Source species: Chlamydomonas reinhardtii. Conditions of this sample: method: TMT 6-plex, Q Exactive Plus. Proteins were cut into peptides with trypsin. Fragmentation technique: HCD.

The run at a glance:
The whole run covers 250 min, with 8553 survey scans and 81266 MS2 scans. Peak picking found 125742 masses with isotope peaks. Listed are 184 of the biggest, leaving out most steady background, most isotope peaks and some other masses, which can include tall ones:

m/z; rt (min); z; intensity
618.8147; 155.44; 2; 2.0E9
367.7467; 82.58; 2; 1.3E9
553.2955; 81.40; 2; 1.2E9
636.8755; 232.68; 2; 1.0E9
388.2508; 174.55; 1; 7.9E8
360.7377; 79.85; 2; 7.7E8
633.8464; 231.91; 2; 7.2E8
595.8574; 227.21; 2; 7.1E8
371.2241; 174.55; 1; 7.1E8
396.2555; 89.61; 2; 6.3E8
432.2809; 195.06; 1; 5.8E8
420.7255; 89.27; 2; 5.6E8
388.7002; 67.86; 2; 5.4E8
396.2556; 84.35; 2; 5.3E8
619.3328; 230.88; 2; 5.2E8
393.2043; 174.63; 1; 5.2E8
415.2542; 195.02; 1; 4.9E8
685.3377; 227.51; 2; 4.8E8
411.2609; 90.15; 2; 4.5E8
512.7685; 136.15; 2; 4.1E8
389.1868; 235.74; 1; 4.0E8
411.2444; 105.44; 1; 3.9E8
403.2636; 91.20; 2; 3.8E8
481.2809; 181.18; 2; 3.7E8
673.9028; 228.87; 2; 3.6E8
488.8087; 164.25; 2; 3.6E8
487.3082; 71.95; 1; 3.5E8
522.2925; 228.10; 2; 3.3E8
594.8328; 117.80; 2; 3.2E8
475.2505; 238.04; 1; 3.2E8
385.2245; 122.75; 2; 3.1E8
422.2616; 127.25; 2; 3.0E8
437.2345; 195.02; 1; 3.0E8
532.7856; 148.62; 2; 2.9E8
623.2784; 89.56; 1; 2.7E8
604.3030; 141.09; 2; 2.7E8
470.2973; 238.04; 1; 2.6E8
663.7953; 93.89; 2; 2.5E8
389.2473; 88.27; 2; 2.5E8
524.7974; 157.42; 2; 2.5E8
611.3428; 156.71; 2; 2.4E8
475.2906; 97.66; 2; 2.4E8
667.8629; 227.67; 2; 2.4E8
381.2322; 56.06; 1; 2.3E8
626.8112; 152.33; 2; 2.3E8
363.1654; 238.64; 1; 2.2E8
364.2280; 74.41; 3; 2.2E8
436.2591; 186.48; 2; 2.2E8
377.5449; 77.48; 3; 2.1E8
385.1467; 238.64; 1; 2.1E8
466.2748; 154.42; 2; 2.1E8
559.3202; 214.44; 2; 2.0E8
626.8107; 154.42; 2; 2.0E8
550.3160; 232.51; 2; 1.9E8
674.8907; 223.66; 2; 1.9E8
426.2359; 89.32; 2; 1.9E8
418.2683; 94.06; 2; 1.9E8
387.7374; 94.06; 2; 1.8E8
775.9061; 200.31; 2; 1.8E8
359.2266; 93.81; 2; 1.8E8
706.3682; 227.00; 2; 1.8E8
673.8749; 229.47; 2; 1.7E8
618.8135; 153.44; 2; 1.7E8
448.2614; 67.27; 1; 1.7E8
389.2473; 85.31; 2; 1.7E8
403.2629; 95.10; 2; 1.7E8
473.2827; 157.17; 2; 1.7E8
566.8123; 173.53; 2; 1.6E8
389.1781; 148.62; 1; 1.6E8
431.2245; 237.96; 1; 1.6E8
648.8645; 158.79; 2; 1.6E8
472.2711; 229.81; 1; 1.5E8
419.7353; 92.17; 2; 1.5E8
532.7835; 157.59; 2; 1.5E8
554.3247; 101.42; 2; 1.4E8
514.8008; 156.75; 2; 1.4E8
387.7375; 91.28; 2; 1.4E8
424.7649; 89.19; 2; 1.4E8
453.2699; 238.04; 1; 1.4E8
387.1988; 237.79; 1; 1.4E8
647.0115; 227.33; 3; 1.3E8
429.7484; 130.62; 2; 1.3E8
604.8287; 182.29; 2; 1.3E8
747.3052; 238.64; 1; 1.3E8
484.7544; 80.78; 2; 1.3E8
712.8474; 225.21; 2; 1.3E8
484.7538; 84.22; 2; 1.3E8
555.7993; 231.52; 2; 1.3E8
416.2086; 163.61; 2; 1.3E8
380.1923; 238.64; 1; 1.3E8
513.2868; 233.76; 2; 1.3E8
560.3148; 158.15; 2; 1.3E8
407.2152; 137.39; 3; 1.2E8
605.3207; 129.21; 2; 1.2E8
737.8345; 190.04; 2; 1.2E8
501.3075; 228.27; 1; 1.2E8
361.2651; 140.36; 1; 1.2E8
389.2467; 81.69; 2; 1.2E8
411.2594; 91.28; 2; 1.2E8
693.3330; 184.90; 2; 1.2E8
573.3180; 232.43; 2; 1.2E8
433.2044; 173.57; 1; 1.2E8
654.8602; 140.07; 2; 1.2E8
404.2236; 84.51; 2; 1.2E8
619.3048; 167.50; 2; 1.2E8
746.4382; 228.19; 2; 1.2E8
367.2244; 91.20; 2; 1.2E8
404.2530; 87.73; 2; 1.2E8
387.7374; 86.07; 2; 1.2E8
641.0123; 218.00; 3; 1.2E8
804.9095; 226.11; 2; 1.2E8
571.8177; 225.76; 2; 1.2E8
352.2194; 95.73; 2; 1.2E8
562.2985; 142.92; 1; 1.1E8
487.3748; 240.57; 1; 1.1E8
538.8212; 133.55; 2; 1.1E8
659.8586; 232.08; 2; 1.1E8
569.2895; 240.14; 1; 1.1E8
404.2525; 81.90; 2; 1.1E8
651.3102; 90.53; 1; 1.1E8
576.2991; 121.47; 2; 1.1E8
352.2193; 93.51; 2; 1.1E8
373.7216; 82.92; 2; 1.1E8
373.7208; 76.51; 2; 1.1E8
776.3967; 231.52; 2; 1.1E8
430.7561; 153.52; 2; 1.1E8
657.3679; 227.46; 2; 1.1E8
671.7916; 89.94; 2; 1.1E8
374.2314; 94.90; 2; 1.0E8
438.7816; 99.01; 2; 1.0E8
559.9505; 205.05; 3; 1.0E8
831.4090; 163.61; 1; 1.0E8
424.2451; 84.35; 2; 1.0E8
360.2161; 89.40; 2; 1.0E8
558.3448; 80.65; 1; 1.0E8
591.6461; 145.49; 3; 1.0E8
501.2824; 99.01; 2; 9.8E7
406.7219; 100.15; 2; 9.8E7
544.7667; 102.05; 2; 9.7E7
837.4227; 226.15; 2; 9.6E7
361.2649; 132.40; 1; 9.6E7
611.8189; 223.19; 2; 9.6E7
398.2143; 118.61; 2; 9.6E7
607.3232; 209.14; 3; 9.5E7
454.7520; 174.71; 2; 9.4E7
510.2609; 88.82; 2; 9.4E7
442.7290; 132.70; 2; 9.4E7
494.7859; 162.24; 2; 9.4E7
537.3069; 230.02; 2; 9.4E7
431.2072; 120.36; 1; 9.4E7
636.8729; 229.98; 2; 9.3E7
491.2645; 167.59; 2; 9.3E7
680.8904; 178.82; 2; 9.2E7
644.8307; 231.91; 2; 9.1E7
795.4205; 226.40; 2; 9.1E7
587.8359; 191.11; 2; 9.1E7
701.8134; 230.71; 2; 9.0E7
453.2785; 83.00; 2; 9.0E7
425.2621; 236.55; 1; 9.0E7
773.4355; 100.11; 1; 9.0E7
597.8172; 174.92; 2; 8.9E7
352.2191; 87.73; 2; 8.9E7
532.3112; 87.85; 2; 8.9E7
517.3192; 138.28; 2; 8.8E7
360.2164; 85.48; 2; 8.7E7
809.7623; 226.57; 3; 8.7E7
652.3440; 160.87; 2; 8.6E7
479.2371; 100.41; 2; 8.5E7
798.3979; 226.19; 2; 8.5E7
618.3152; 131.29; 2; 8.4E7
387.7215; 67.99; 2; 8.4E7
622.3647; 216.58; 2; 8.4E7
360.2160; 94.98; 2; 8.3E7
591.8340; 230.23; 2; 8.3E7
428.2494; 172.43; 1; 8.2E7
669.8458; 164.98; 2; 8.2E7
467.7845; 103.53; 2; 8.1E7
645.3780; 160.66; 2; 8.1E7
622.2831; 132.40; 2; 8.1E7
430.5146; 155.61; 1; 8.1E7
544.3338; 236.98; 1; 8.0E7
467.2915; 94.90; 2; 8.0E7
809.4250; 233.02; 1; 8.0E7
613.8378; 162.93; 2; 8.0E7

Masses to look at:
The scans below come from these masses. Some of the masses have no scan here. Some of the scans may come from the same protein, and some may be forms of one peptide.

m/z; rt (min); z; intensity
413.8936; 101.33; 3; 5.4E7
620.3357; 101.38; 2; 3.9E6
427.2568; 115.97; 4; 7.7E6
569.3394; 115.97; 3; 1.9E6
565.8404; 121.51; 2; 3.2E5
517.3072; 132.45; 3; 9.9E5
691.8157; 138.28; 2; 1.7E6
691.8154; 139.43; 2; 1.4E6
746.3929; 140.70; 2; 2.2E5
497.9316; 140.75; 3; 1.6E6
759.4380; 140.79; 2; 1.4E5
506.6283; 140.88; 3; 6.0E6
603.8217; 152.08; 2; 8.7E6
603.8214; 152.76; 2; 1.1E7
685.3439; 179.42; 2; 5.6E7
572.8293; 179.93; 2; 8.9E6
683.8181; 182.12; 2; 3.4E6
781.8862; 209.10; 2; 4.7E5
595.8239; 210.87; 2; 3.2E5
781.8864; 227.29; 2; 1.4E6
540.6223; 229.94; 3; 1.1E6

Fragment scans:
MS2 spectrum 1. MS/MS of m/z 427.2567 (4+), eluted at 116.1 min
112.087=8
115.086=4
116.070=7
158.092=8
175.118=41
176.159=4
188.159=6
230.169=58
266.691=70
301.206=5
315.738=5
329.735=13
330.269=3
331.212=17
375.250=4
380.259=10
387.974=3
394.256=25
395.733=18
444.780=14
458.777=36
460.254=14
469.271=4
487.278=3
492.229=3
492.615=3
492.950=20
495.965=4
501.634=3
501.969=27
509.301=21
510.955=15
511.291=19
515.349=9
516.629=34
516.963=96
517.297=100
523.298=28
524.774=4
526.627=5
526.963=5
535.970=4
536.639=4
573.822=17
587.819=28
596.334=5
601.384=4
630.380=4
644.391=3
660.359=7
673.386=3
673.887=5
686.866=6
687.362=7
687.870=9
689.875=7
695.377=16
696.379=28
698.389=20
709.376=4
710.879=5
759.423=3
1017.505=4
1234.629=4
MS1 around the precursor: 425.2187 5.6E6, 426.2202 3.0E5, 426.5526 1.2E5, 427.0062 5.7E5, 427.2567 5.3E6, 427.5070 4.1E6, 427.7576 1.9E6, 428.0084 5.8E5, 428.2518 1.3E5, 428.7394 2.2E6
Putative peptide: [+229.1629]-AK[+229.1629]EEEEK[+229.1629]R
Posterior probability: 99%
Peaks accounted for: {"175.118": "y1", "266.691": "y2^2+", "331.212": "y3^2+", "395.733": "y4^2+", "460.254": "y5^2+", "524.774": "y6^2+", "469.271": "y7^3+", "301.206": "b1", "329.735": "b2^2+", "394.256": "b3^2+", "458.777": "b4^2+", "523.298": "b5^2+", "587.819": "b6^2+", "158.092": "y1-NH3", "515.349": "y2-NH3", "644.391": "y3-NH3", "112.087": "imm. R-NH3", "230.169": "whole tag"}

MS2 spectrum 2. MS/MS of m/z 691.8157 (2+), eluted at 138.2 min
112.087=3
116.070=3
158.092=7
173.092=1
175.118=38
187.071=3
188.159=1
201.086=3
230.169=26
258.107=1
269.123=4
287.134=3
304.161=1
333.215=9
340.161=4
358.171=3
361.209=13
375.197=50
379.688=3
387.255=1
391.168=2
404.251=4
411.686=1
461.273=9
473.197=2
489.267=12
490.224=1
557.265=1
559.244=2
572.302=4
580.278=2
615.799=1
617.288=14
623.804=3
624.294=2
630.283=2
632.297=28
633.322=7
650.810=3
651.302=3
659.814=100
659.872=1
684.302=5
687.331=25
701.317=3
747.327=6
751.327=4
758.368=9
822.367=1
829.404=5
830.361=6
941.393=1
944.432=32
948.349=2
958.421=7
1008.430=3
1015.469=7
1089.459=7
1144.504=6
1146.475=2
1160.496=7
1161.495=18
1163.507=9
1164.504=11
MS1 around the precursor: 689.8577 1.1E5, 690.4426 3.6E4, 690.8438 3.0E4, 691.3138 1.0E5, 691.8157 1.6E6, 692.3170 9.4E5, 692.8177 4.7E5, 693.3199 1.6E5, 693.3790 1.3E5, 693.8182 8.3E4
Putative peptide: [+229.1629]-MQM[+15.9949]DAADAER
Posterior probability: 99%
Peaks accounted for: {"175.118": "y1", "304.161": "y2", "375.197": "y3", "490.224": "y4", "632.297": "y6", "747.327": "y7", "361.209": "b1", "489.267": "b2", "751.327": "b4", "822.367": "b5", "1008.430": "b7", "158.092": "y1-NH3", "287.134": "y2-NH3", "358.171": "y3-NH3", "473.197": "y4-NH3", "830.361": "y8-CH4SO", "958.421": "y9-CH4SO", "572.302": "b3-CH4SO", "687.331": "b4-CH4SO", "758.368": "b5-CH4SO", "829.404": "b6-CH4SO", "944.432": "b7-CH4SO", "1015.469": "b8-CH4SO", "1144.504": "b9-CH4SO", "333.215": "a1", "461.273": "a2", "659.814": "p-CH4SO^2+", "258.107": "int. DAA", "112.087": "imm. R-NH3", "230.169": "whole tag"}

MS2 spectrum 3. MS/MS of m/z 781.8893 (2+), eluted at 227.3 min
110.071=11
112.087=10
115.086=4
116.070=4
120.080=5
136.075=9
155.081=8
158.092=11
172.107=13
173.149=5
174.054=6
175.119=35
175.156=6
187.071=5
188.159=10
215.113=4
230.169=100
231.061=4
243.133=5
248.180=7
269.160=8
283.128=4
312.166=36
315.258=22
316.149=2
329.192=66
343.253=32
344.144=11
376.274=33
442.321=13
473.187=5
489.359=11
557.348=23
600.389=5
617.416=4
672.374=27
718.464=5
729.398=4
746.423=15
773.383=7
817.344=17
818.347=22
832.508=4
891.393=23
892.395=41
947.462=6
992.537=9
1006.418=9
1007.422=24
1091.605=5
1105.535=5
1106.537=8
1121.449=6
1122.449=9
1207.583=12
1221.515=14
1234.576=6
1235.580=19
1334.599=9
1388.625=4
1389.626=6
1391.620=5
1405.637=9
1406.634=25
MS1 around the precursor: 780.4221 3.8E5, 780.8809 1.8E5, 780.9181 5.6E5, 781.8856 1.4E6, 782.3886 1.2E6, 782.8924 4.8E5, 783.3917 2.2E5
Putative peptide: [+229.1629]-LVDDGW[+31.9898]TGEPGR
Posterior probability: 90%
Peaks accounted for: {"175.119": "y1", "329.192": "y3", "891.393": "y8", "1006.418": "y9", "1121.449": "y10", "343.253": "b1", "442.321": "b2", "557.348": "b3", "672.374": "b4", "729.398": "b5", "947.462": "b6", "1105.535": "b8", "1234.576": "b9", "158.092": "y1-NH3", "215.113": "y2-NH3", "312.166": "y3-NH3", "817.344": "y7-NH3", "315.258": "a1", "112.087": "imm. R-NH3", "230.169": "whole tag"}

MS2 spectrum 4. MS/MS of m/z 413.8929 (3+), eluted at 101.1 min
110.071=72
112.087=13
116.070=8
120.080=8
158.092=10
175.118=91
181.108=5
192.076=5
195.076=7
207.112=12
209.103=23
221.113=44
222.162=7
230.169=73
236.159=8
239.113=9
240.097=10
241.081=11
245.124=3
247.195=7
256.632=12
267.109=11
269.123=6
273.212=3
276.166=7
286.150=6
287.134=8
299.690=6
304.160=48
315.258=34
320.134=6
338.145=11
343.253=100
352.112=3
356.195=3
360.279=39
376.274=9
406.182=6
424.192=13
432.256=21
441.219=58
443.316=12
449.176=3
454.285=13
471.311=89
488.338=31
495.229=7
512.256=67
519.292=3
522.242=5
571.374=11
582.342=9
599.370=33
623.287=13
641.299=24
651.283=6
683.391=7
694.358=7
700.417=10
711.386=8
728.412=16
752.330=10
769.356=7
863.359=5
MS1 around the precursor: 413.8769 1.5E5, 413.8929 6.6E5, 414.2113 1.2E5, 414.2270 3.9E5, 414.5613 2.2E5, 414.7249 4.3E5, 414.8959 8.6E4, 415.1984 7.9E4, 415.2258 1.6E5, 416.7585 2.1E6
Putative peptide: [+229.1629]-LQQEAHER
Posterior probability: 99%
Peaks accounted for: {"175.118": "y1", "304.160": "y2", "441.219": "y3", "221.113": "y3^2+", "512.256": "y4", "256.632": "y4^2+", "641.299": "y5", "769.356": "y6", "343.253": "b1", "471.311": "b2", "599.370": "b3", "728.412": "b4", "158.092": "y1-NH3", "286.150": "y2-H2O", "287.134": "y2-NH3", "424.192": "y3-NH3", "495.229": "y4-NH3", "623.287": "y5-H2O", "752.330": "y6-NH3", "454.285": "b2-NH3", "582.342": "b3-NH3", "711.386": "b4-NH3", "315.258": "a1", "443.316": "a2", "571.374": "a3", "700.417": "a4", "181.108": "int. AH-CO", "209.103": "int. AH", "239.113": "int. HE-CO", "267.109": "int. HE", "320.134": "int. EAH-H2O", "338.145": "int. EAH", "110.071": "imm. H", "112.087": "imm. R-NH3", "230.169": "whole tag"}

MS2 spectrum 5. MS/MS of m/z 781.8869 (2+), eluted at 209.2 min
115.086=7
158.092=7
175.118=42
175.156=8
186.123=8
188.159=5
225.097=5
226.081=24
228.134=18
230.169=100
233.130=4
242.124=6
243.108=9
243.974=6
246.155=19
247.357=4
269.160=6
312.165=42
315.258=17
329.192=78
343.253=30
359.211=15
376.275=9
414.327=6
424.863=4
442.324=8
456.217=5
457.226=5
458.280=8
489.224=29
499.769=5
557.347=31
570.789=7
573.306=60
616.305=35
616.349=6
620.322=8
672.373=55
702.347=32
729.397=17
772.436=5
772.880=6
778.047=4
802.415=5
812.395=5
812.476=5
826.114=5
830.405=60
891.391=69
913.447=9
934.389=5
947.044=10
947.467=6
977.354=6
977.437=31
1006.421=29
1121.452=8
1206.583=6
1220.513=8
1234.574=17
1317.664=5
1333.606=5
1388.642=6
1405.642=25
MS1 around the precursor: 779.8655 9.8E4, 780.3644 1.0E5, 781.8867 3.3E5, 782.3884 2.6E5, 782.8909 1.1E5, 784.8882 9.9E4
Same precursor as scan 3, but 18 min earlier. The peaks in common include scan 3's b5, b6, b9, y1, y3, y8, y9 and y10.
Putative peptide: [+229.1629]-LVDDGW[+31.9898]TGEPGR
Posterior probability: 90%
Peaks accounted for: {"175.118": "y1", "329.192": "y3", "616.305": "y6", "891.391": "y8", "1006.421": "y9", "1121.452": "y10", "1220.513": "y11", "343.253": "b1", "442.324": "b2", "557.347": "b3", "672.373": "b4", "729.397": "b5", "947.467": "b6", "1234.574": "b9", "1388.642": "b11", "158.092": "y1-NH3", "312.165": "y3-NH3", "315.258": "a1", "414.327": "a2", "1206.583": "a9", "772.880": "p-H2O^2+", "230.169": "whole tag"}

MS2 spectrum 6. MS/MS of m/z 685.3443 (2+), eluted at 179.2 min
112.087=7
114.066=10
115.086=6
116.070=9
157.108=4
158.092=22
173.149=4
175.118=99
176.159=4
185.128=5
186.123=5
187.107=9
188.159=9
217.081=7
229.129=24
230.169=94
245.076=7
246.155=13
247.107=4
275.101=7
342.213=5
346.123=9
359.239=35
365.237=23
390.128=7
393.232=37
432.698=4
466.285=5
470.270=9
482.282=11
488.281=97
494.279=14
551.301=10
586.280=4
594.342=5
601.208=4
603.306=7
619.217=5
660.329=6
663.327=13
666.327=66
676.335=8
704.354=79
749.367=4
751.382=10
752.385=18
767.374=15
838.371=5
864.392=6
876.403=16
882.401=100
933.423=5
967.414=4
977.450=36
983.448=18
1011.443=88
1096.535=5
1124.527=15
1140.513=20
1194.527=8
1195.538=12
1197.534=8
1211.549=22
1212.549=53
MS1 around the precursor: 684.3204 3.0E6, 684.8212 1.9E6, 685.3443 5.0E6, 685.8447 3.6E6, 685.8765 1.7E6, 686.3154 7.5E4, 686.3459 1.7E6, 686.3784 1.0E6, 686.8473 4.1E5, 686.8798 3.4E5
Putative peptide: [+229.1629]-YTGDTDEIAR
Posterior probability: 99%
Peaks accounted for: {"175.118": "y1", "246.155": "y2", "359.239": "y3", "488.281": "y4", "603.306": "y5", "704.354": "y6", "876.403": "y8", "977.450": "y9", "393.232": "b1", "494.279": "b2", "551.301": "b3", "666.327": "b4", "767.374": "b5", "882.401": "b6", "1011.443": "b7", "1124.527": "b8", "157.108": "y1-H2O", "158.092": "y1-NH3", "229.129": "y2-NH3", "342.213": "y3-NH3", "470.270": "y4-H2O", "586.280": "y5-NH3", "749.367": "b5-H2O", "864.392": "b6-H2O", "365.237": "a1", "466.285": "a2", "983.448": "a7", "1096.535": "a8", "676.335": "p-H2O^2+", "185.128": "int. IA", "217.081": "int. DT", "245.076": "int. DE", "346.123": "int. TDE", "112.087": "imm. R-NH3", "230.169": "whole tag"}

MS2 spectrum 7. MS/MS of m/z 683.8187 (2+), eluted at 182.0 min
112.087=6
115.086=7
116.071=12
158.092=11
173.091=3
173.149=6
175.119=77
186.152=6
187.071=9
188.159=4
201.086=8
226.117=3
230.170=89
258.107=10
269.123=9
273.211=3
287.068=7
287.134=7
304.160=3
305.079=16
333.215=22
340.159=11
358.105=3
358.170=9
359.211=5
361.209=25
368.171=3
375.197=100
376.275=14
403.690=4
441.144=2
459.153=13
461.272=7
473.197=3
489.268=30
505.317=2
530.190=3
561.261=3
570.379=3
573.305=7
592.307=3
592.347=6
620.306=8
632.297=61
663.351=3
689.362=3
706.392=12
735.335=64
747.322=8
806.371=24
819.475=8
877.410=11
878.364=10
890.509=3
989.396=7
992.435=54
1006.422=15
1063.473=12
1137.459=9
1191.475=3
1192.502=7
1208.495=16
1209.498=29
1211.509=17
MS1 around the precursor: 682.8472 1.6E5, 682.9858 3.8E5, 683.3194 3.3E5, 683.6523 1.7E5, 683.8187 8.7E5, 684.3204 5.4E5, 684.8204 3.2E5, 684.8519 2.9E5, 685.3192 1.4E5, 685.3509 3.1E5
Compared with scan 2, the neutral mass is about 15.99 Da lighter. The peaks in common include that scan's b1, b2, y1, y2, y3, y6 and y7. Shifted by that mass: scan 2's b4 to 735.335, b5 to 806.371, b7 to 992.435.
Putative peptide: [+229.1629]-MQMDAADAER
Posterior probability: 99%
Peaks accounted for: {"175.119": "y1", "304.160": "y2", "375.197": "y3", "561.261": "y5", "632.297": "y6", "747.322": "y7", "878.364": "y8", "1006.422": "y9", "361.209": "b1", "489.268": "b2", "620.306": "b3", "735.335": "b4", "806.371": "b5", "877.410": "b6", "992.435": "b7", "1063.473": "b8", "158.092": "y1-NH3", "287.134": "y2-NH3", "358.170": "y3-NH3", "473.197": "y4-NH3", "989.396": "y9-NH3", "333.215": "a1", "461.272": "a2", "592.307": "a3", "173.091": "int. AE-CO", "187.071": "int. DA", "201.086": "int. AE", "258.107": "int. DAA", "112.087": "imm. R-NH3", "230.170": "whole tag"}

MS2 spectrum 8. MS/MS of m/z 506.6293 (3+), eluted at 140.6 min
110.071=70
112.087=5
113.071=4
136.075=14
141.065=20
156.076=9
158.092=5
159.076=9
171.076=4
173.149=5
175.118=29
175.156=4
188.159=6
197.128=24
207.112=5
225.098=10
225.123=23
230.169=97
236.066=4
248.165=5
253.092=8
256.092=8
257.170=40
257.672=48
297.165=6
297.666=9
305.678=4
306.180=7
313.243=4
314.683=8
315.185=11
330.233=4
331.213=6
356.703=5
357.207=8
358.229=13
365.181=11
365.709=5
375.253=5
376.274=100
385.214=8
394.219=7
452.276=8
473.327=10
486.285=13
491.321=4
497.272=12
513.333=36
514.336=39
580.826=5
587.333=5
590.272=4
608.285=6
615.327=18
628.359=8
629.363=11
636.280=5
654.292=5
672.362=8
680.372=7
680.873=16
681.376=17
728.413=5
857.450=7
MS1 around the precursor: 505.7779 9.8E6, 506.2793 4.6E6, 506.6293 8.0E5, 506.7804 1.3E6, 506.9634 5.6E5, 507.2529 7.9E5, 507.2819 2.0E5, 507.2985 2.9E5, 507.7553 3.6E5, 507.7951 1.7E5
Putative peptide: [+229.1629]-QQELEK[+229.1629]ER
Posterior probability: 90%
Peaks accounted for: {"175.118": "y1", "331.213": "y3^2+", "452.276": "y5^2+", "580.826": "y7^2+", "358.229": "b1", "486.285": "b2", "615.327": "b3", "728.413": "b4", "857.450": "b5", "158.092": "y1-NH3", "330.233": "a1", "587.333": "a3", "112.087": "imm. R-NH3", "230.169": "whole tag"}

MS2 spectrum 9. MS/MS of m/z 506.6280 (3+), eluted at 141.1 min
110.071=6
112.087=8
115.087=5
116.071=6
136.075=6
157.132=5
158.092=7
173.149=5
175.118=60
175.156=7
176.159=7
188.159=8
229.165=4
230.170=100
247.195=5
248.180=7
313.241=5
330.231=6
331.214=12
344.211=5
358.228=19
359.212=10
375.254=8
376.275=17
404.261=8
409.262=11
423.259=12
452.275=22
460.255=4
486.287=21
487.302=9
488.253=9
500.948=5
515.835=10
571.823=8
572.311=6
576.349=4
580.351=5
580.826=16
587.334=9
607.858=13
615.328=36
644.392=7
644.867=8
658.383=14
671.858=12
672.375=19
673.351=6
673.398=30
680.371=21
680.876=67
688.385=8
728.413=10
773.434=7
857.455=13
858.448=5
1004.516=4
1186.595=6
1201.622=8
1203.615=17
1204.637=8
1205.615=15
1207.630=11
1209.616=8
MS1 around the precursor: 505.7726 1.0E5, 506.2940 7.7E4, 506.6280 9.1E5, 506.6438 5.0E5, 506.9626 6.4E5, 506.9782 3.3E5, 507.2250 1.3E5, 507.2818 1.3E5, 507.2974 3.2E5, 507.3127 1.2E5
The same precursor as scan 8. Recurring here: that scan's b2, b3, b4, b5, y1, y3^2+, y5^2+ and y7^2+.
Putative peptide: [+229.1629]-QQELEK[+229.1629]ER
Posterior probability: 99%
Peaks accounted for: {"175.118": "y1", "331.214": "y3^2+", "452.275": "y5^2+", "580.826": "y7^2+", "358.228": "b1", "486.287": "b2", "615.328": "b3", "728.413": "b4", "857.455": "b5", "607.858": "b6^2+", "672.375": "b7^2+", "158.092": "y1-NH3", "644.392": "y3-NH3", "773.434": "y4-NH3", "571.823": "y7-H2O^2+", "572.311": "y7-NH3^2+", "330.231": "a1", "587.334": "a3", "500.948": "p-NH3^3+", "112.087": "imm. R-NH3", "230.170": "whole tag"}

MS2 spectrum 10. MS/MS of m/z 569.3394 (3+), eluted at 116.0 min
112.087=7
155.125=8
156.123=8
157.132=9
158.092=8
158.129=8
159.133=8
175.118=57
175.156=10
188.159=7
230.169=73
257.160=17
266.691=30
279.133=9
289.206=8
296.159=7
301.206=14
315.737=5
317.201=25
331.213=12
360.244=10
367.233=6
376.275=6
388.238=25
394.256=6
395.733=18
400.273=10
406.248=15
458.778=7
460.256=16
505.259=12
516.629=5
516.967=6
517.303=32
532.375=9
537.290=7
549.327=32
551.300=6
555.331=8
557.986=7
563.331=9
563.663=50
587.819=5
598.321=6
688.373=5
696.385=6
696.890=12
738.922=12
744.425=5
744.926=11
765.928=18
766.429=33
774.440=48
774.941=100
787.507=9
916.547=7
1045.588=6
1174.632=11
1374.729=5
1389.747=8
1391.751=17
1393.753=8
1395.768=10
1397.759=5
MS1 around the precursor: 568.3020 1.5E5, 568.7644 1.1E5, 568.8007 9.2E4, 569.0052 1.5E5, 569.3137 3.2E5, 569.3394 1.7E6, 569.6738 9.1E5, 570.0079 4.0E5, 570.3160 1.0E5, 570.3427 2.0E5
Same neutral mass as scan 1, at another charge and at about the same time. Shared peaks include that scan's b3^2+, b4^2+, b6^2+, y1, y2^2+, y3^2+, y4^2+ and y5^2+.
Putative peptide: [+229.1629]-AK[+229.1629]EEEEK[+229.1629]R
Posterior probability: 99%
Peaks accounted for: {"175.118": "y1", "532.375": "y2", "266.691": "y2^2+", "331.213": "y3^2+", "395.733": "y4^2+", "460.256": "y5^2+", "301.206": "b1", "787.507": "b3", "394.256": "b3^2+", "916.547": "b4", "458.778": "b4^2+", "1045.588": "b5", "1174.632": "b6", "587.819": "b6^2+", "158.092": "y1-NH3", "563.331": "p-H2O^3+", "563.663": "p-NH3^3+", "112.087": "imm. R-NH3", "230.169": "whole tag"}

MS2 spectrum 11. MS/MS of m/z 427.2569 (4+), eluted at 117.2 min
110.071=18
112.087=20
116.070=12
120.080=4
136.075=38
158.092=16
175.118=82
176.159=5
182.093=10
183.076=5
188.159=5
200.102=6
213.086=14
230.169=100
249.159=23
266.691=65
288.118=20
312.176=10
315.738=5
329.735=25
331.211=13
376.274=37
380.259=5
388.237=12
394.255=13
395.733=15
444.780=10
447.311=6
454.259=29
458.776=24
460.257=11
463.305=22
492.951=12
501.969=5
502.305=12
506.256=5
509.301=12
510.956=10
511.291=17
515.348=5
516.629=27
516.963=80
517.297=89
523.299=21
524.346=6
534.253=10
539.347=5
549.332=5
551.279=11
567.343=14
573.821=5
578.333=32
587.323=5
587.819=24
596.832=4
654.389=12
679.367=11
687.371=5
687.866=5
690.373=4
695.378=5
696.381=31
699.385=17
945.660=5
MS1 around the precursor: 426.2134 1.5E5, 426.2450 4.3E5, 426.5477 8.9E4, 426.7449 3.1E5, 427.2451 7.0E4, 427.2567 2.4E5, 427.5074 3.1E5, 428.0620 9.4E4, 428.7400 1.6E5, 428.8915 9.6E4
Same precursor as scan 1. Recurring here: that scan's b4^2+, b5^2+, b6^2+, y1, y2^2+, y3^2+, y4^2+ and y5^2+.
Putative peptide: [+229.1629]-AK[+229.1629]EEEEK[+229.1629]R
Posterior probability: 99%
Peaks accounted for: {"175.118": "y1", "266.691": "y2^2+", "331.211": "y3^2+", "395.733": "y4^2+", "460.257": "y5^2+", "329.735": "b2^2+", "394.255": "b3^2+", "458.776": "b4^2+", "523.299": "b5^2+", "587.819": "b6^2+", "158.092": "y1-NH3", "515.348": "y2-NH3", "112.087": "imm. R-NH3", "230.169": "whole tag"}

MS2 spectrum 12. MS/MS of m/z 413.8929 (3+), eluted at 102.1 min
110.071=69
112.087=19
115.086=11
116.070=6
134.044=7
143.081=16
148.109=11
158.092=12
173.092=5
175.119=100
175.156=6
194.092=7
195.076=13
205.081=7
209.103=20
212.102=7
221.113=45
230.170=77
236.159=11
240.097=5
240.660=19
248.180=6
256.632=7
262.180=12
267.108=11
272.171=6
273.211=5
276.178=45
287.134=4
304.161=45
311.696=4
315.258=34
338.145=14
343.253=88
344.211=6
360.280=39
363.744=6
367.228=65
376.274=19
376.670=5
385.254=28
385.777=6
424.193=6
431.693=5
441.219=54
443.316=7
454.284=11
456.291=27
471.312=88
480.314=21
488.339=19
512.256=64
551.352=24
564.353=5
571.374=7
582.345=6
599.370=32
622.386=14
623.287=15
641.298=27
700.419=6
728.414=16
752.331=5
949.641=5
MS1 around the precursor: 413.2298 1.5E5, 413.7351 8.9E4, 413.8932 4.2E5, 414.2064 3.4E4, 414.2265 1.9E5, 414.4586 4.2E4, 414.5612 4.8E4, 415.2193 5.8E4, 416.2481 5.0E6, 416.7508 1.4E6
Same precursor as scan 4. The peaks in common include scan 4's b4, y1, y2, y3, y3^2+, y4, y4^2+ and y5.
Putative peptide: [+229.1629]-LQQEAHER
Posterior probability: 99%
Peaks accounted for: {"175.119": "y1", "304.161": "y2", "441.219": "y3", "221.113": "y3^2+", "512.256": "y4", "256.632": "y4^2+", "641.298": "y5", "343.253": "b1", "471.312": "b2", "599.370": "b3", "728.414": "b4", "158.092": "y1-NH3", "287.134": "y2-NH3", "424.193": "y3-NH3", "623.287": "y5-H2O", "752.331": "y6-NH3", "376.670": "y6-NH3^2+", "454.284": "b2-NH3", "582.345": "b3-NH3", "315.258": "a1", "443.316": "a2", "571.374": "a3", "700.419": "a4", "209.103": "int. AH", "267.108": "int. HE", "338.145": "int. EAH", "110.071": "imm. H", "112.087": "imm. R-NH3", "230.170": "whole tag"}

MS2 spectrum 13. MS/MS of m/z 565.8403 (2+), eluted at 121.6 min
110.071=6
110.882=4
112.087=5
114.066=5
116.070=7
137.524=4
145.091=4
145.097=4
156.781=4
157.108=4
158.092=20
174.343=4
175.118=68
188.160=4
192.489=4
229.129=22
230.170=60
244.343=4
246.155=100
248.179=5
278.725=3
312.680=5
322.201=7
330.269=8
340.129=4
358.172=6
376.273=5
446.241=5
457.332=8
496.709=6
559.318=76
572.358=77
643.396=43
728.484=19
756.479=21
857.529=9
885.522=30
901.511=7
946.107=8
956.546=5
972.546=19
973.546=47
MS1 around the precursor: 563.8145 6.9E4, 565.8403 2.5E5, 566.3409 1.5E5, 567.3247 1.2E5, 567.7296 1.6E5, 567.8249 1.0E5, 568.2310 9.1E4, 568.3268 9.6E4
Putative peptide: [+229.1629]-KVDALEAR
Posterior probability: 60%
Runners-up: K[+229.1629]VDALEAR - 15%
The site of the modification is ambiguous.
Peaks accounted for under the best match: {"175.118": "y1", "246.155": "y2", "559.318": "y5", "457.332": "b2", "572.358": "b3", "643.396": "b4", "322.201": "b4^2+", "756.479": "b5", "885.522": "b6", "157.108": "y1-H2O", "158.092": "y1-NH3", "229.129": "y2-NH3", "358.172": "y3-NH3", "330.269": "a1", "728.484": "a5", "857.529": "a6", "112.087": "imm. R-NH3", "230.170": "whole tag"}

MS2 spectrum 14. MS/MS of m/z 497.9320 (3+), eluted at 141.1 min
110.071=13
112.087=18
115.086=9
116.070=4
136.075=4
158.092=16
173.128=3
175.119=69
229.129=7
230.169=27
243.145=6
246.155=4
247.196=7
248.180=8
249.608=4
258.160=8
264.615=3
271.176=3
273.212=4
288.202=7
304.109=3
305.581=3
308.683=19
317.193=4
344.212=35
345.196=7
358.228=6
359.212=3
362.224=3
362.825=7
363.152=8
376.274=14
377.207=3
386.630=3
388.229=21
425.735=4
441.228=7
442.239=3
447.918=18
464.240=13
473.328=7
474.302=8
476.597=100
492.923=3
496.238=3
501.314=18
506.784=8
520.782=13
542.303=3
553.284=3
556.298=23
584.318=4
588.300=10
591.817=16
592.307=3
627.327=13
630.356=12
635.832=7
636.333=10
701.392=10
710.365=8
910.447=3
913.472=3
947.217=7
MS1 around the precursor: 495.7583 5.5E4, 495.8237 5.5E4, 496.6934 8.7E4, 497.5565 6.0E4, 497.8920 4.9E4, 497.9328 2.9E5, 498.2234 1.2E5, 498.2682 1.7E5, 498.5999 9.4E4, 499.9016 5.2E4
Putative peptide: [+229.1629]-EREM[+15.9949]AELAAAR
Posterior probability: 99%
Peaks accounted for: {"175.119": "y1", "246.155": "y2", "317.193": "y3", "388.229": "y4", "501.314": "y5", "630.356": "y6", "701.392": "y7", "359.212": "b1", "258.160": "b2^2+", "496.238": "b6^2+", "588.300": "b8^2+", "158.092": "y1-NH3", "229.129": "y2-NH3", "913.472": "y9-CH4SO", "627.327": "b3-NH3", "476.597": "p-CH4SO^3+", "112.087": "imm. R-NH3", "230.169": "whole tag"}

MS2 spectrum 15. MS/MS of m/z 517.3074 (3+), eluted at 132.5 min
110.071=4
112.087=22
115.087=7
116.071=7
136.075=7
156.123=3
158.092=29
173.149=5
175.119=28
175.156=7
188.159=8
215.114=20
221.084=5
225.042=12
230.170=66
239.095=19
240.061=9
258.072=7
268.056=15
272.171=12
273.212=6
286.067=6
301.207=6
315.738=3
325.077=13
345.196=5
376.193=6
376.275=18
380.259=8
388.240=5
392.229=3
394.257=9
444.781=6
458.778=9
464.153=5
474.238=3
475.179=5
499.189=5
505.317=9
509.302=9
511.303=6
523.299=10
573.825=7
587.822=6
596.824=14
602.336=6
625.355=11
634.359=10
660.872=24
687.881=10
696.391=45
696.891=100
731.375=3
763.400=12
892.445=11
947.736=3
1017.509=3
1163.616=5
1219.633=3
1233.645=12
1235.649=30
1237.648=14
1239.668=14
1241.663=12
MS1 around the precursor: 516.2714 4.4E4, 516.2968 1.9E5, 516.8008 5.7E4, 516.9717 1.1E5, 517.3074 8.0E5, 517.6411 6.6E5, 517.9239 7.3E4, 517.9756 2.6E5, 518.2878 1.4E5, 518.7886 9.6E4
Against scan 10, this peptide measures about 156.10 Da lighter. Shared peaks include scan 10's b1, b3^2+, b4^2+ and b6^2+. Shifted by that mass: that scan's y2 to 376.275 (y1 here).
Putative peptide: [+229.1629]-AK[+229.1629]EEEEK[+229.1629]
Posterior probability: 99%
Peaks accounted for: {"376.275": "y1", "505.317": "y2", "634.359": "y3", "763.400": "y4", "892.445": "y5", "625.355": "y6^2+", "301.207": "b1", "394.257": "b3^2+", "458.778": "b4^2+", "523.299": "b5^2+", "587.822": "b6^2+", "273.212": "a1", "511.303": "p-H2O^3+", "230.170": "whole tag"}

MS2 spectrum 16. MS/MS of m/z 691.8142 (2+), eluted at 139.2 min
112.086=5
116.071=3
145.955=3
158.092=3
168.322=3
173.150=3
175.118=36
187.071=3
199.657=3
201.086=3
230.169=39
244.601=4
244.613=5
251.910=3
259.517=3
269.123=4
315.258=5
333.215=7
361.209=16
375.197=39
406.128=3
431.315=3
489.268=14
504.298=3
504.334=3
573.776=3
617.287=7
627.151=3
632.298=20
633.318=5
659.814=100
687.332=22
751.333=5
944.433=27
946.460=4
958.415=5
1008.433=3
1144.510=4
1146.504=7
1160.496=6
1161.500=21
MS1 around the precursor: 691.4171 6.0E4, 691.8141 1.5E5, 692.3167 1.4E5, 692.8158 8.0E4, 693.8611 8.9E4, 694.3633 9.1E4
Same precursor as scan 2. The peaks in common include scan 2's b1, b2, b4, b7, y1, y3 and y6.
Putative peptide: [+229.1629]-MQM[+15.9949]DAADAER
Posterior probability: 95%
Peaks accounted for: {"175.118": "y1", "375.197": "y3", "632.298": "y6", "361.209": "b1", "489.268": "b2", "751.333": "b4", "1008.433": "b7", "158.092": "y1-NH3", "958.415": "y9-CH4SO", "687.332": "b4-CH4SO", "944.433": "b7-CH4SO", "1144.510": "b9-CH4SO", "333.215": "a1", "659.814": "p-CH4SO^2+", "112.086": "imm. R-NH3", "230.169": "whole tag"}

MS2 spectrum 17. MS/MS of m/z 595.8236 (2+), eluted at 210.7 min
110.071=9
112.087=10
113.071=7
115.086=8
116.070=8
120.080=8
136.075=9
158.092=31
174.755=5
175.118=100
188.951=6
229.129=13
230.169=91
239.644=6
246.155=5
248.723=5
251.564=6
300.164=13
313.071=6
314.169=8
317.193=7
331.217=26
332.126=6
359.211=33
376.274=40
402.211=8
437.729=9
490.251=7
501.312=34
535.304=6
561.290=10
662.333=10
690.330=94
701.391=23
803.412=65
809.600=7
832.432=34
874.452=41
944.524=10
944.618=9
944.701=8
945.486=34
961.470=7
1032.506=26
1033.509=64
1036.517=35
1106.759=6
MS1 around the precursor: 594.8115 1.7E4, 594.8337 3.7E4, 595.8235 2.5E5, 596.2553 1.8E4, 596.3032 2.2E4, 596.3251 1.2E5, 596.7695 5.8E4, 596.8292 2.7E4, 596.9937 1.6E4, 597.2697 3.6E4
Relative to scan 14, the neutral mass is about 301.14 Da lighter. The peaks in common include scan 14's b1, y1, y2, y3, y5 and y7.
Putative peptide: [+229.1629]-EMAELAAAR
Posterior probability: 99%
Peaks accounted for: {"175.118": "y1", "246.155": "y2", "317.193": "y3", "501.312": "y5", "701.391": "y7", "832.432": "y8", "359.211": "b1", "490.251": "b2", "561.290": "b3", "690.330": "b4", "803.412": "b5", "874.452": "b6", "945.486": "b7", "158.092": "y1-NH3", "229.129": "y2-NH3", "300.164": "y3-NH3", "331.217": "a1", "662.333": "a4", "314.169": "int. AEL", "332.126": "int. MAE", "112.087": "imm. R-NH3", "230.169": "whole tag"}

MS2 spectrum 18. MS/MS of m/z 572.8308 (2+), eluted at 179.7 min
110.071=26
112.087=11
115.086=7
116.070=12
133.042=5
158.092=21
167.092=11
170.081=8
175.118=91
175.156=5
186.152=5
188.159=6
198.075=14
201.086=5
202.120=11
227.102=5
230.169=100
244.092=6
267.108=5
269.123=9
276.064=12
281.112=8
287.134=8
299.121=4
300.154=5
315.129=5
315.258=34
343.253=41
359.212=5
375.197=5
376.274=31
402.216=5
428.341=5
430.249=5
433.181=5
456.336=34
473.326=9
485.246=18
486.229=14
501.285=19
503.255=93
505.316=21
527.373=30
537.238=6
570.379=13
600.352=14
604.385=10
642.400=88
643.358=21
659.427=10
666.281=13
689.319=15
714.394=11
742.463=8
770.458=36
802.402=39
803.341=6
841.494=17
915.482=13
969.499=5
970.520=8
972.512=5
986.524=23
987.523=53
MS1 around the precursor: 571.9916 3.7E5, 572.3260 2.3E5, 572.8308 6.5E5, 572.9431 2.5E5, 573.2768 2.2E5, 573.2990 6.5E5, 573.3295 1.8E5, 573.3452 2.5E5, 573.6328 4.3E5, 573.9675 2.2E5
Putative peptide: [+229.1629]-ILADQAER
Posterior probability: 99%
Peaks accounted for: {"175.118": "y1", "375.197": "y3", "503.255": "y4", "689.319": "y6", "802.402": "y7", "343.253": "b1", "456.336": "b2", "527.373": "b3", "642.400": "b4", "770.458": "b5", "841.494": "b6", "158.092": "y1-NH3", "287.134": "y2-NH3", "485.246": "y4-H2O", "486.229": "y4-NH3", "315.258": "a1", "428.341": "a2", "742.463": "a5", "201.086": "int. AE", "244.092": "int. DQ", "300.154": "int. LAD", "315.129": "int. ADQ", "112.087": "imm. R-NH3", "230.169": "whole tag"}

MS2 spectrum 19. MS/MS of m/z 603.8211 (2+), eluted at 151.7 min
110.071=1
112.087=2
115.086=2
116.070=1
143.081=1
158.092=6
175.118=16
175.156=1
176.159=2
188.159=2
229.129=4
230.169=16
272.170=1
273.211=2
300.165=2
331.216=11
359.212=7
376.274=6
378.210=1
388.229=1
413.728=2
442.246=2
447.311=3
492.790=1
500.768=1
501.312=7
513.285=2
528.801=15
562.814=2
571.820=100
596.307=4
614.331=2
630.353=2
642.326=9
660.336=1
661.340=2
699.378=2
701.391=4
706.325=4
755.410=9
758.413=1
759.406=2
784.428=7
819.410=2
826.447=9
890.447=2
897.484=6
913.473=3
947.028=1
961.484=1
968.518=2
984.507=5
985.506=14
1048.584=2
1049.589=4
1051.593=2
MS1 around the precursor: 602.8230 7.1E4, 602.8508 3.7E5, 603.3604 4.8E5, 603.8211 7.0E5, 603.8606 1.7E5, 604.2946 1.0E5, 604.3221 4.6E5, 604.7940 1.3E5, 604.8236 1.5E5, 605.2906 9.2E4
Compared with scan 17, this peptide measures about 15.99 Da heavier. Recurring here: that scan's b1, y1, y5 and y7. Shifted by that mass: scan 17's b4 to 706.325, b5 to 819.410, b6 to 890.447, b7 to 961.484.
Putative peptide: [+229.1629]-EM[+15.9949]AELAAAR
Posterior probability: 99%
Peaks accounted for: {"175.118": "y1", "388.229": "y4", "501.312": "y5", "630.353": "y6", "701.391": "y7", "359.212": "b1", "706.325": "b4", "819.410": "b5", "890.447": "b6", "961.484": "b7", "158.092": "y1-NH3", "229.129": "y2-NH3", "300.165": "y3-NH3", "784.428": "y8-CH4SO", "442.246": "b2-CH4SO", "513.285": "b3-CH4SO", "642.326": "b4-CH4SO", "755.410": "b5-CH4SO", "826.447": "b6-CH4SO", "897.484": "b7-CH4SO", "968.518": "b8-CH4SO", "331.216": "a1", "571.820": "p-CH4SO^2+", "112.087": "imm. R-NH3", "230.169": "whole tag"}

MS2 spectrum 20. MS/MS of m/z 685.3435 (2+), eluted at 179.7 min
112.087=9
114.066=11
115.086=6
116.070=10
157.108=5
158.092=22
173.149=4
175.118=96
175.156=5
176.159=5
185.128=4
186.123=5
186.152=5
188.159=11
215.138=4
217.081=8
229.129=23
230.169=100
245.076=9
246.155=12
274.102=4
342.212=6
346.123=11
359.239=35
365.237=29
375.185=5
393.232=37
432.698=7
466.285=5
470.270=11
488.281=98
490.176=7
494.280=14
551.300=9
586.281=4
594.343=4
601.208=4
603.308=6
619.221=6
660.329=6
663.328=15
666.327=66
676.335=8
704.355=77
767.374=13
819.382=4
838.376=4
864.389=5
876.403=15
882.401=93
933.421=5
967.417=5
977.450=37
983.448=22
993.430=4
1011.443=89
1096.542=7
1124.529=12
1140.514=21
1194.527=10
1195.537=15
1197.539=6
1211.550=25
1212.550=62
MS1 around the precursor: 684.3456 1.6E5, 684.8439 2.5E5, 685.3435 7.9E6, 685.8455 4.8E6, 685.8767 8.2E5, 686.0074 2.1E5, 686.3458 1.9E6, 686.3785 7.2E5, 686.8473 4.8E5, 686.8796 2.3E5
The same precursor as scan 6. The peaks in common include that scan's y1, y2, y3, y4, y5, y6, y8 and y9.
Putative peptide: [+229.1629]-YTGDTDEIAR
Posterior probability: 99%
Peaks accounted for: {"175.118": "y1", "246.155": "y2", "359.239": "y3", "488.281": "y4", "603.308": "y5", "704.355": "y6", "819.382": "y7", "876.403": "y8", "977.450": "y9", "393.232": "b1", "494.280": "b2", "551.300": "b3", "666.327": "b4", "767.374": "b5", "882.401": "b6", "1011.443": "b7", "1124.529": "b8", "157.108": "y1-H2O", "158.092": "y1-NH3", "229.129": "y2-NH3", "342.212": "y3-NH3", "470.270": "y4-H2O", "586.281": "y5-NH3", "864.389": "b6-H2O", "993.430": "b7-H2O", "365.237": "a1", "466.285": "a2", "983.448": "a7", "676.335": "p-H2O^2+", "185.128": "int. IA", "217.081": "int. DT", "245.076": "int. DE", "274.102": "int. TGD", "346.123": "int. TDE", "112.087": "imm. R-NH3", "230.169": "whole tag"}

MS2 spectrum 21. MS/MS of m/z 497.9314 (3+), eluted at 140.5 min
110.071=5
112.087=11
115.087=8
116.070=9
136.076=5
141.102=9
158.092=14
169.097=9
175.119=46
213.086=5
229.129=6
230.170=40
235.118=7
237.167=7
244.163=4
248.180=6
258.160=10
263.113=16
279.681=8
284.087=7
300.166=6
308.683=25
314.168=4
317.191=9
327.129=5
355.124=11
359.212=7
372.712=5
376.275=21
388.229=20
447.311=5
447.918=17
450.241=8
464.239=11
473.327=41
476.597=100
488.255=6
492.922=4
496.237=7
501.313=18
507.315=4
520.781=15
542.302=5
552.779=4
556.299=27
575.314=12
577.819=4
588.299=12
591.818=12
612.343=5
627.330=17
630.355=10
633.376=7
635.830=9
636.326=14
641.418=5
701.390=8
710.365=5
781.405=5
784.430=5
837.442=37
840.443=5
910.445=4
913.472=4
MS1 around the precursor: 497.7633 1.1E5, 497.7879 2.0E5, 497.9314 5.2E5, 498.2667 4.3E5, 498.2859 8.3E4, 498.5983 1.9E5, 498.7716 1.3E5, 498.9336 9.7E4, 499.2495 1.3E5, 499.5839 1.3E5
The same precursor as scan 14. Recurring here: that scan's b6^2+, b8^2+, y1, y3, y4, y5, y6 and y7.
Putative peptide: [+229.1629]-EREM[+15.9949]AELAAAR
Posterior probability: 99%
Peaks accounted for: {"175.119": "y1", "317.191": "y3", "388.229": "y4", "501.313": "y5", "630.355": "y6", "701.390": "y7", "359.212": "b1", "258.160": "b2^2+", "496.237": "b6^2+", "552.779": "b7^2+", "588.299": "b8^2+", "158.092": "y1-NH3", "229.129": "y2-NH3", "300.166": "y3-NH3", "612.343": "y6-H2O", "784.430": "y8-CH4SO", "913.472": "y9-CH4SO", "627.330": "b3-NH3", "314.168": "b3-NH3^2+", "476.597": "p-CH4SO^3+", "112.087": "imm. R-NH3", "230.170": "whole tag"}

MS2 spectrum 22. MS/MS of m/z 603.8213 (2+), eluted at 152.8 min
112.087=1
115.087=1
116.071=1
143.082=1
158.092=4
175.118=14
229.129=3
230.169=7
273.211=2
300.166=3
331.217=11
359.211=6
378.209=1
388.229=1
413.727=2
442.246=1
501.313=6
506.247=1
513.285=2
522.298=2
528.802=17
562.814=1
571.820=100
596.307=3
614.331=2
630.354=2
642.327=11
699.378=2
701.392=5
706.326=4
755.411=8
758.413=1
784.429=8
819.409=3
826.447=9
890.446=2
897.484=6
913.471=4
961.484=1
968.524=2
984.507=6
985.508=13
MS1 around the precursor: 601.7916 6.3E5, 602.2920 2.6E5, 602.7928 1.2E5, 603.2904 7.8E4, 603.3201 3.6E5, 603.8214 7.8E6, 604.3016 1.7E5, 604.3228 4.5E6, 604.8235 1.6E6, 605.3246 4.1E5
Same precursor as scan 19. The peaks in common include that scan's b5, b6, b7, y1, y4, y5, y6 and y7.
Putative peptide: [+229.1629]-EM[+15.9949]AELAAAR
Posterior probability: 99%
Peaks accounted for: {"175.118": "y1", "388.229": "y4", "501.313": "y5", "630.354": "y6", "701.392": "y7", "359.211": "b1", "506.247": "b2", "706.326": "b4", "819.409": "b5", "890.446": "b6", "961.484": "b7", "158.092": "y1-NH3", "229.129": "y2-NH3", "300.166": "y3-NH3", "784.429": "y8-CH4SO", "442.246": "b2-CH4SO", "513.285": "b3-CH4SO", "642.327": "b4-CH4SO", "755.411": "b5-CH4SO", "826.447": "b6-CH4SO", "897.484": "b7-CH4SO", "968.524": "b8-CH4SO", "331.217": "a1", "571.820": "p-CH4SO^2+", "112.087": "imm. R-NH3", "230.169": "whole tag"}

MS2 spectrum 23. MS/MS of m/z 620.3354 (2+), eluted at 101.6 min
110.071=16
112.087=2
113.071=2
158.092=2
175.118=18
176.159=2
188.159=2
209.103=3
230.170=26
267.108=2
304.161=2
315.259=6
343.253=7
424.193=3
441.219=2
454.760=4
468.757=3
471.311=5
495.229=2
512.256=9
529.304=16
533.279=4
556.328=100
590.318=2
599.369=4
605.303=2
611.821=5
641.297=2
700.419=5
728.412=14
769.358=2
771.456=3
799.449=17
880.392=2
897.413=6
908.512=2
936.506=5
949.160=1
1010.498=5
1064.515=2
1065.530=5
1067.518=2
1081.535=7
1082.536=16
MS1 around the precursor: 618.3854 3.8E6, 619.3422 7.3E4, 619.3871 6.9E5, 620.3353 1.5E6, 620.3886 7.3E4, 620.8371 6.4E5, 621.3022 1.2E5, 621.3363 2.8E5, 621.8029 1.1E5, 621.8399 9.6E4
Same neutral mass as scan 4, in a different charge state. Shared peaks include that scan's b3, b4, y1, y2, y3, y4, y5 and y6.
Putative peptide: [+229.1629]-LQQEAHER
Posterior probability: 99%
Peaks accounted for: {"175.118": "y1", "304.161": "y2", "441.219": "y3", "512.256": "y4", "641.297": "y5", "769.358": "y6", "897.413": "y7", "343.253": "b1", "471.311": "b2", "599.369": "b3", "728.412": "b4", "799.449": "b5", "936.506": "b6", "468.757": "b6^2+", "533.279": "b7^2+", "158.092": "y1-NH3", "424.193": "y3-NH3", "495.229": "y4-NH3", "880.392": "y7-NH3", "315.259": "a1", "700.419": "a4", "771.456": "a5", "908.512": "a6", "611.821": "p-NH3^2+", "110.071": "imm. H", "112.087": "imm. R-NH3", "230.170": "whole tag"}

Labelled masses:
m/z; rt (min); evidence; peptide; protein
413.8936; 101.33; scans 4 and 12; [+229.1629]-LQQEAHER; Flagellar associated protein (A0A2K3DX53)
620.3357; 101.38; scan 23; [+229.1629]-LQQEAHER; Flagellar associated protein (A0A2K3DX53)
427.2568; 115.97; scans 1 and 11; [+229.1629]-AK[+229.1629]EEEEK[+229.1629]R; Flagellar associated protein (A0A2K3DX53)
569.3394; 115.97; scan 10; [+229.1629]-AK[+229.1629]EEEEK[+229.1629]R; Flagellar associated protein (A0A2K3DX53)
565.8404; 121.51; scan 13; [+229.1629]-KVDALEAR (uncertain); Flagellar associated protein (A0A2K3DX53), if the peptide is right
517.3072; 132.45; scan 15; [+229.1629]-AK[+229.1629]EEEEK[+229.1629]; Flagellar associated protein (A0A2K3DX53)
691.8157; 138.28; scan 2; [+229.1629]-MQM[+15.9949]DAADAER; Flagellar associated protein (A0A2K3DX53)
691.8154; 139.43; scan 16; [+229.1629]-MQM[+15.9949]DAADAER; Flagellar associated protein (A0A2K3DX53)
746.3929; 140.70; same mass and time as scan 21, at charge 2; [+229.1629]-EREM[+15.9949]AELAAAR; Flagellar associated protein (A0A2K3DX53)
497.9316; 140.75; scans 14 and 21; [+229.1629]-EREM[+15.9949]AELAAAR; Flagellar associated protein (A0A2K3DX53)
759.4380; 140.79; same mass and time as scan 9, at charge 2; [+229.1629]-QQELEK[+229.1629]ER; Flagellar associated protein (A0A2K3DX53)
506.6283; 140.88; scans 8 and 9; [+229.1629]-QQELEK[+229.1629]ER; Flagellar associated protein (A0A2K3DX53)
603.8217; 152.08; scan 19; [+229.1629]-EM[+15.9949]AELAAAR; Flagellar associated protein (A0A2K3DX53)
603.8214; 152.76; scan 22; [+229.1629]-EM[+15.9949]AELAAAR; Flagellar associated protein (A0A2K3DX53)
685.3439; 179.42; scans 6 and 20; [+229.1629]-YTGDTDEIAR; Flagellar associated protein (A0A2K3DX53)
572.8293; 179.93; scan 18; [+229.1629]-ILADQAER; Flagellar associated protein (A0A2K3DX53)
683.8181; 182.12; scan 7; [+229.1629]-MQMDAADAER; Flagellar associated protein (A0A2K3DX53)
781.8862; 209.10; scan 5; [+229.1629]-LVDDGW[+31.9898]TGEPGR; Flagellar associated protein (A0A2K3DX53)
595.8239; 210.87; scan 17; [+229.1629]-EMAELAAAR; Flagellar associated protein (A0A2K3DX53)
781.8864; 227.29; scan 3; [+229.1629]-LVDDGW[+31.9898]TGEPGR; Flagellar associated protein (A0A2K3DX53)
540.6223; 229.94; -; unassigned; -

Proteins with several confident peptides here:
- Scans 1, 2, 3, 4, 5, 6, 7, 8, 9, 10, 11, 12, 14, 15, 16, 17, 18, 19, 20, 21, 22 and 23: 10 peptides of Flagellar associated protein (CHLRE_03g171900v5, A0A2K3DX53). These scans cover residues 85-94, 118-129, 253-260, 286-293, 299-308, 312-319, 379-386 and 414-424 of its 535 residues. Scan 13 may belong here too.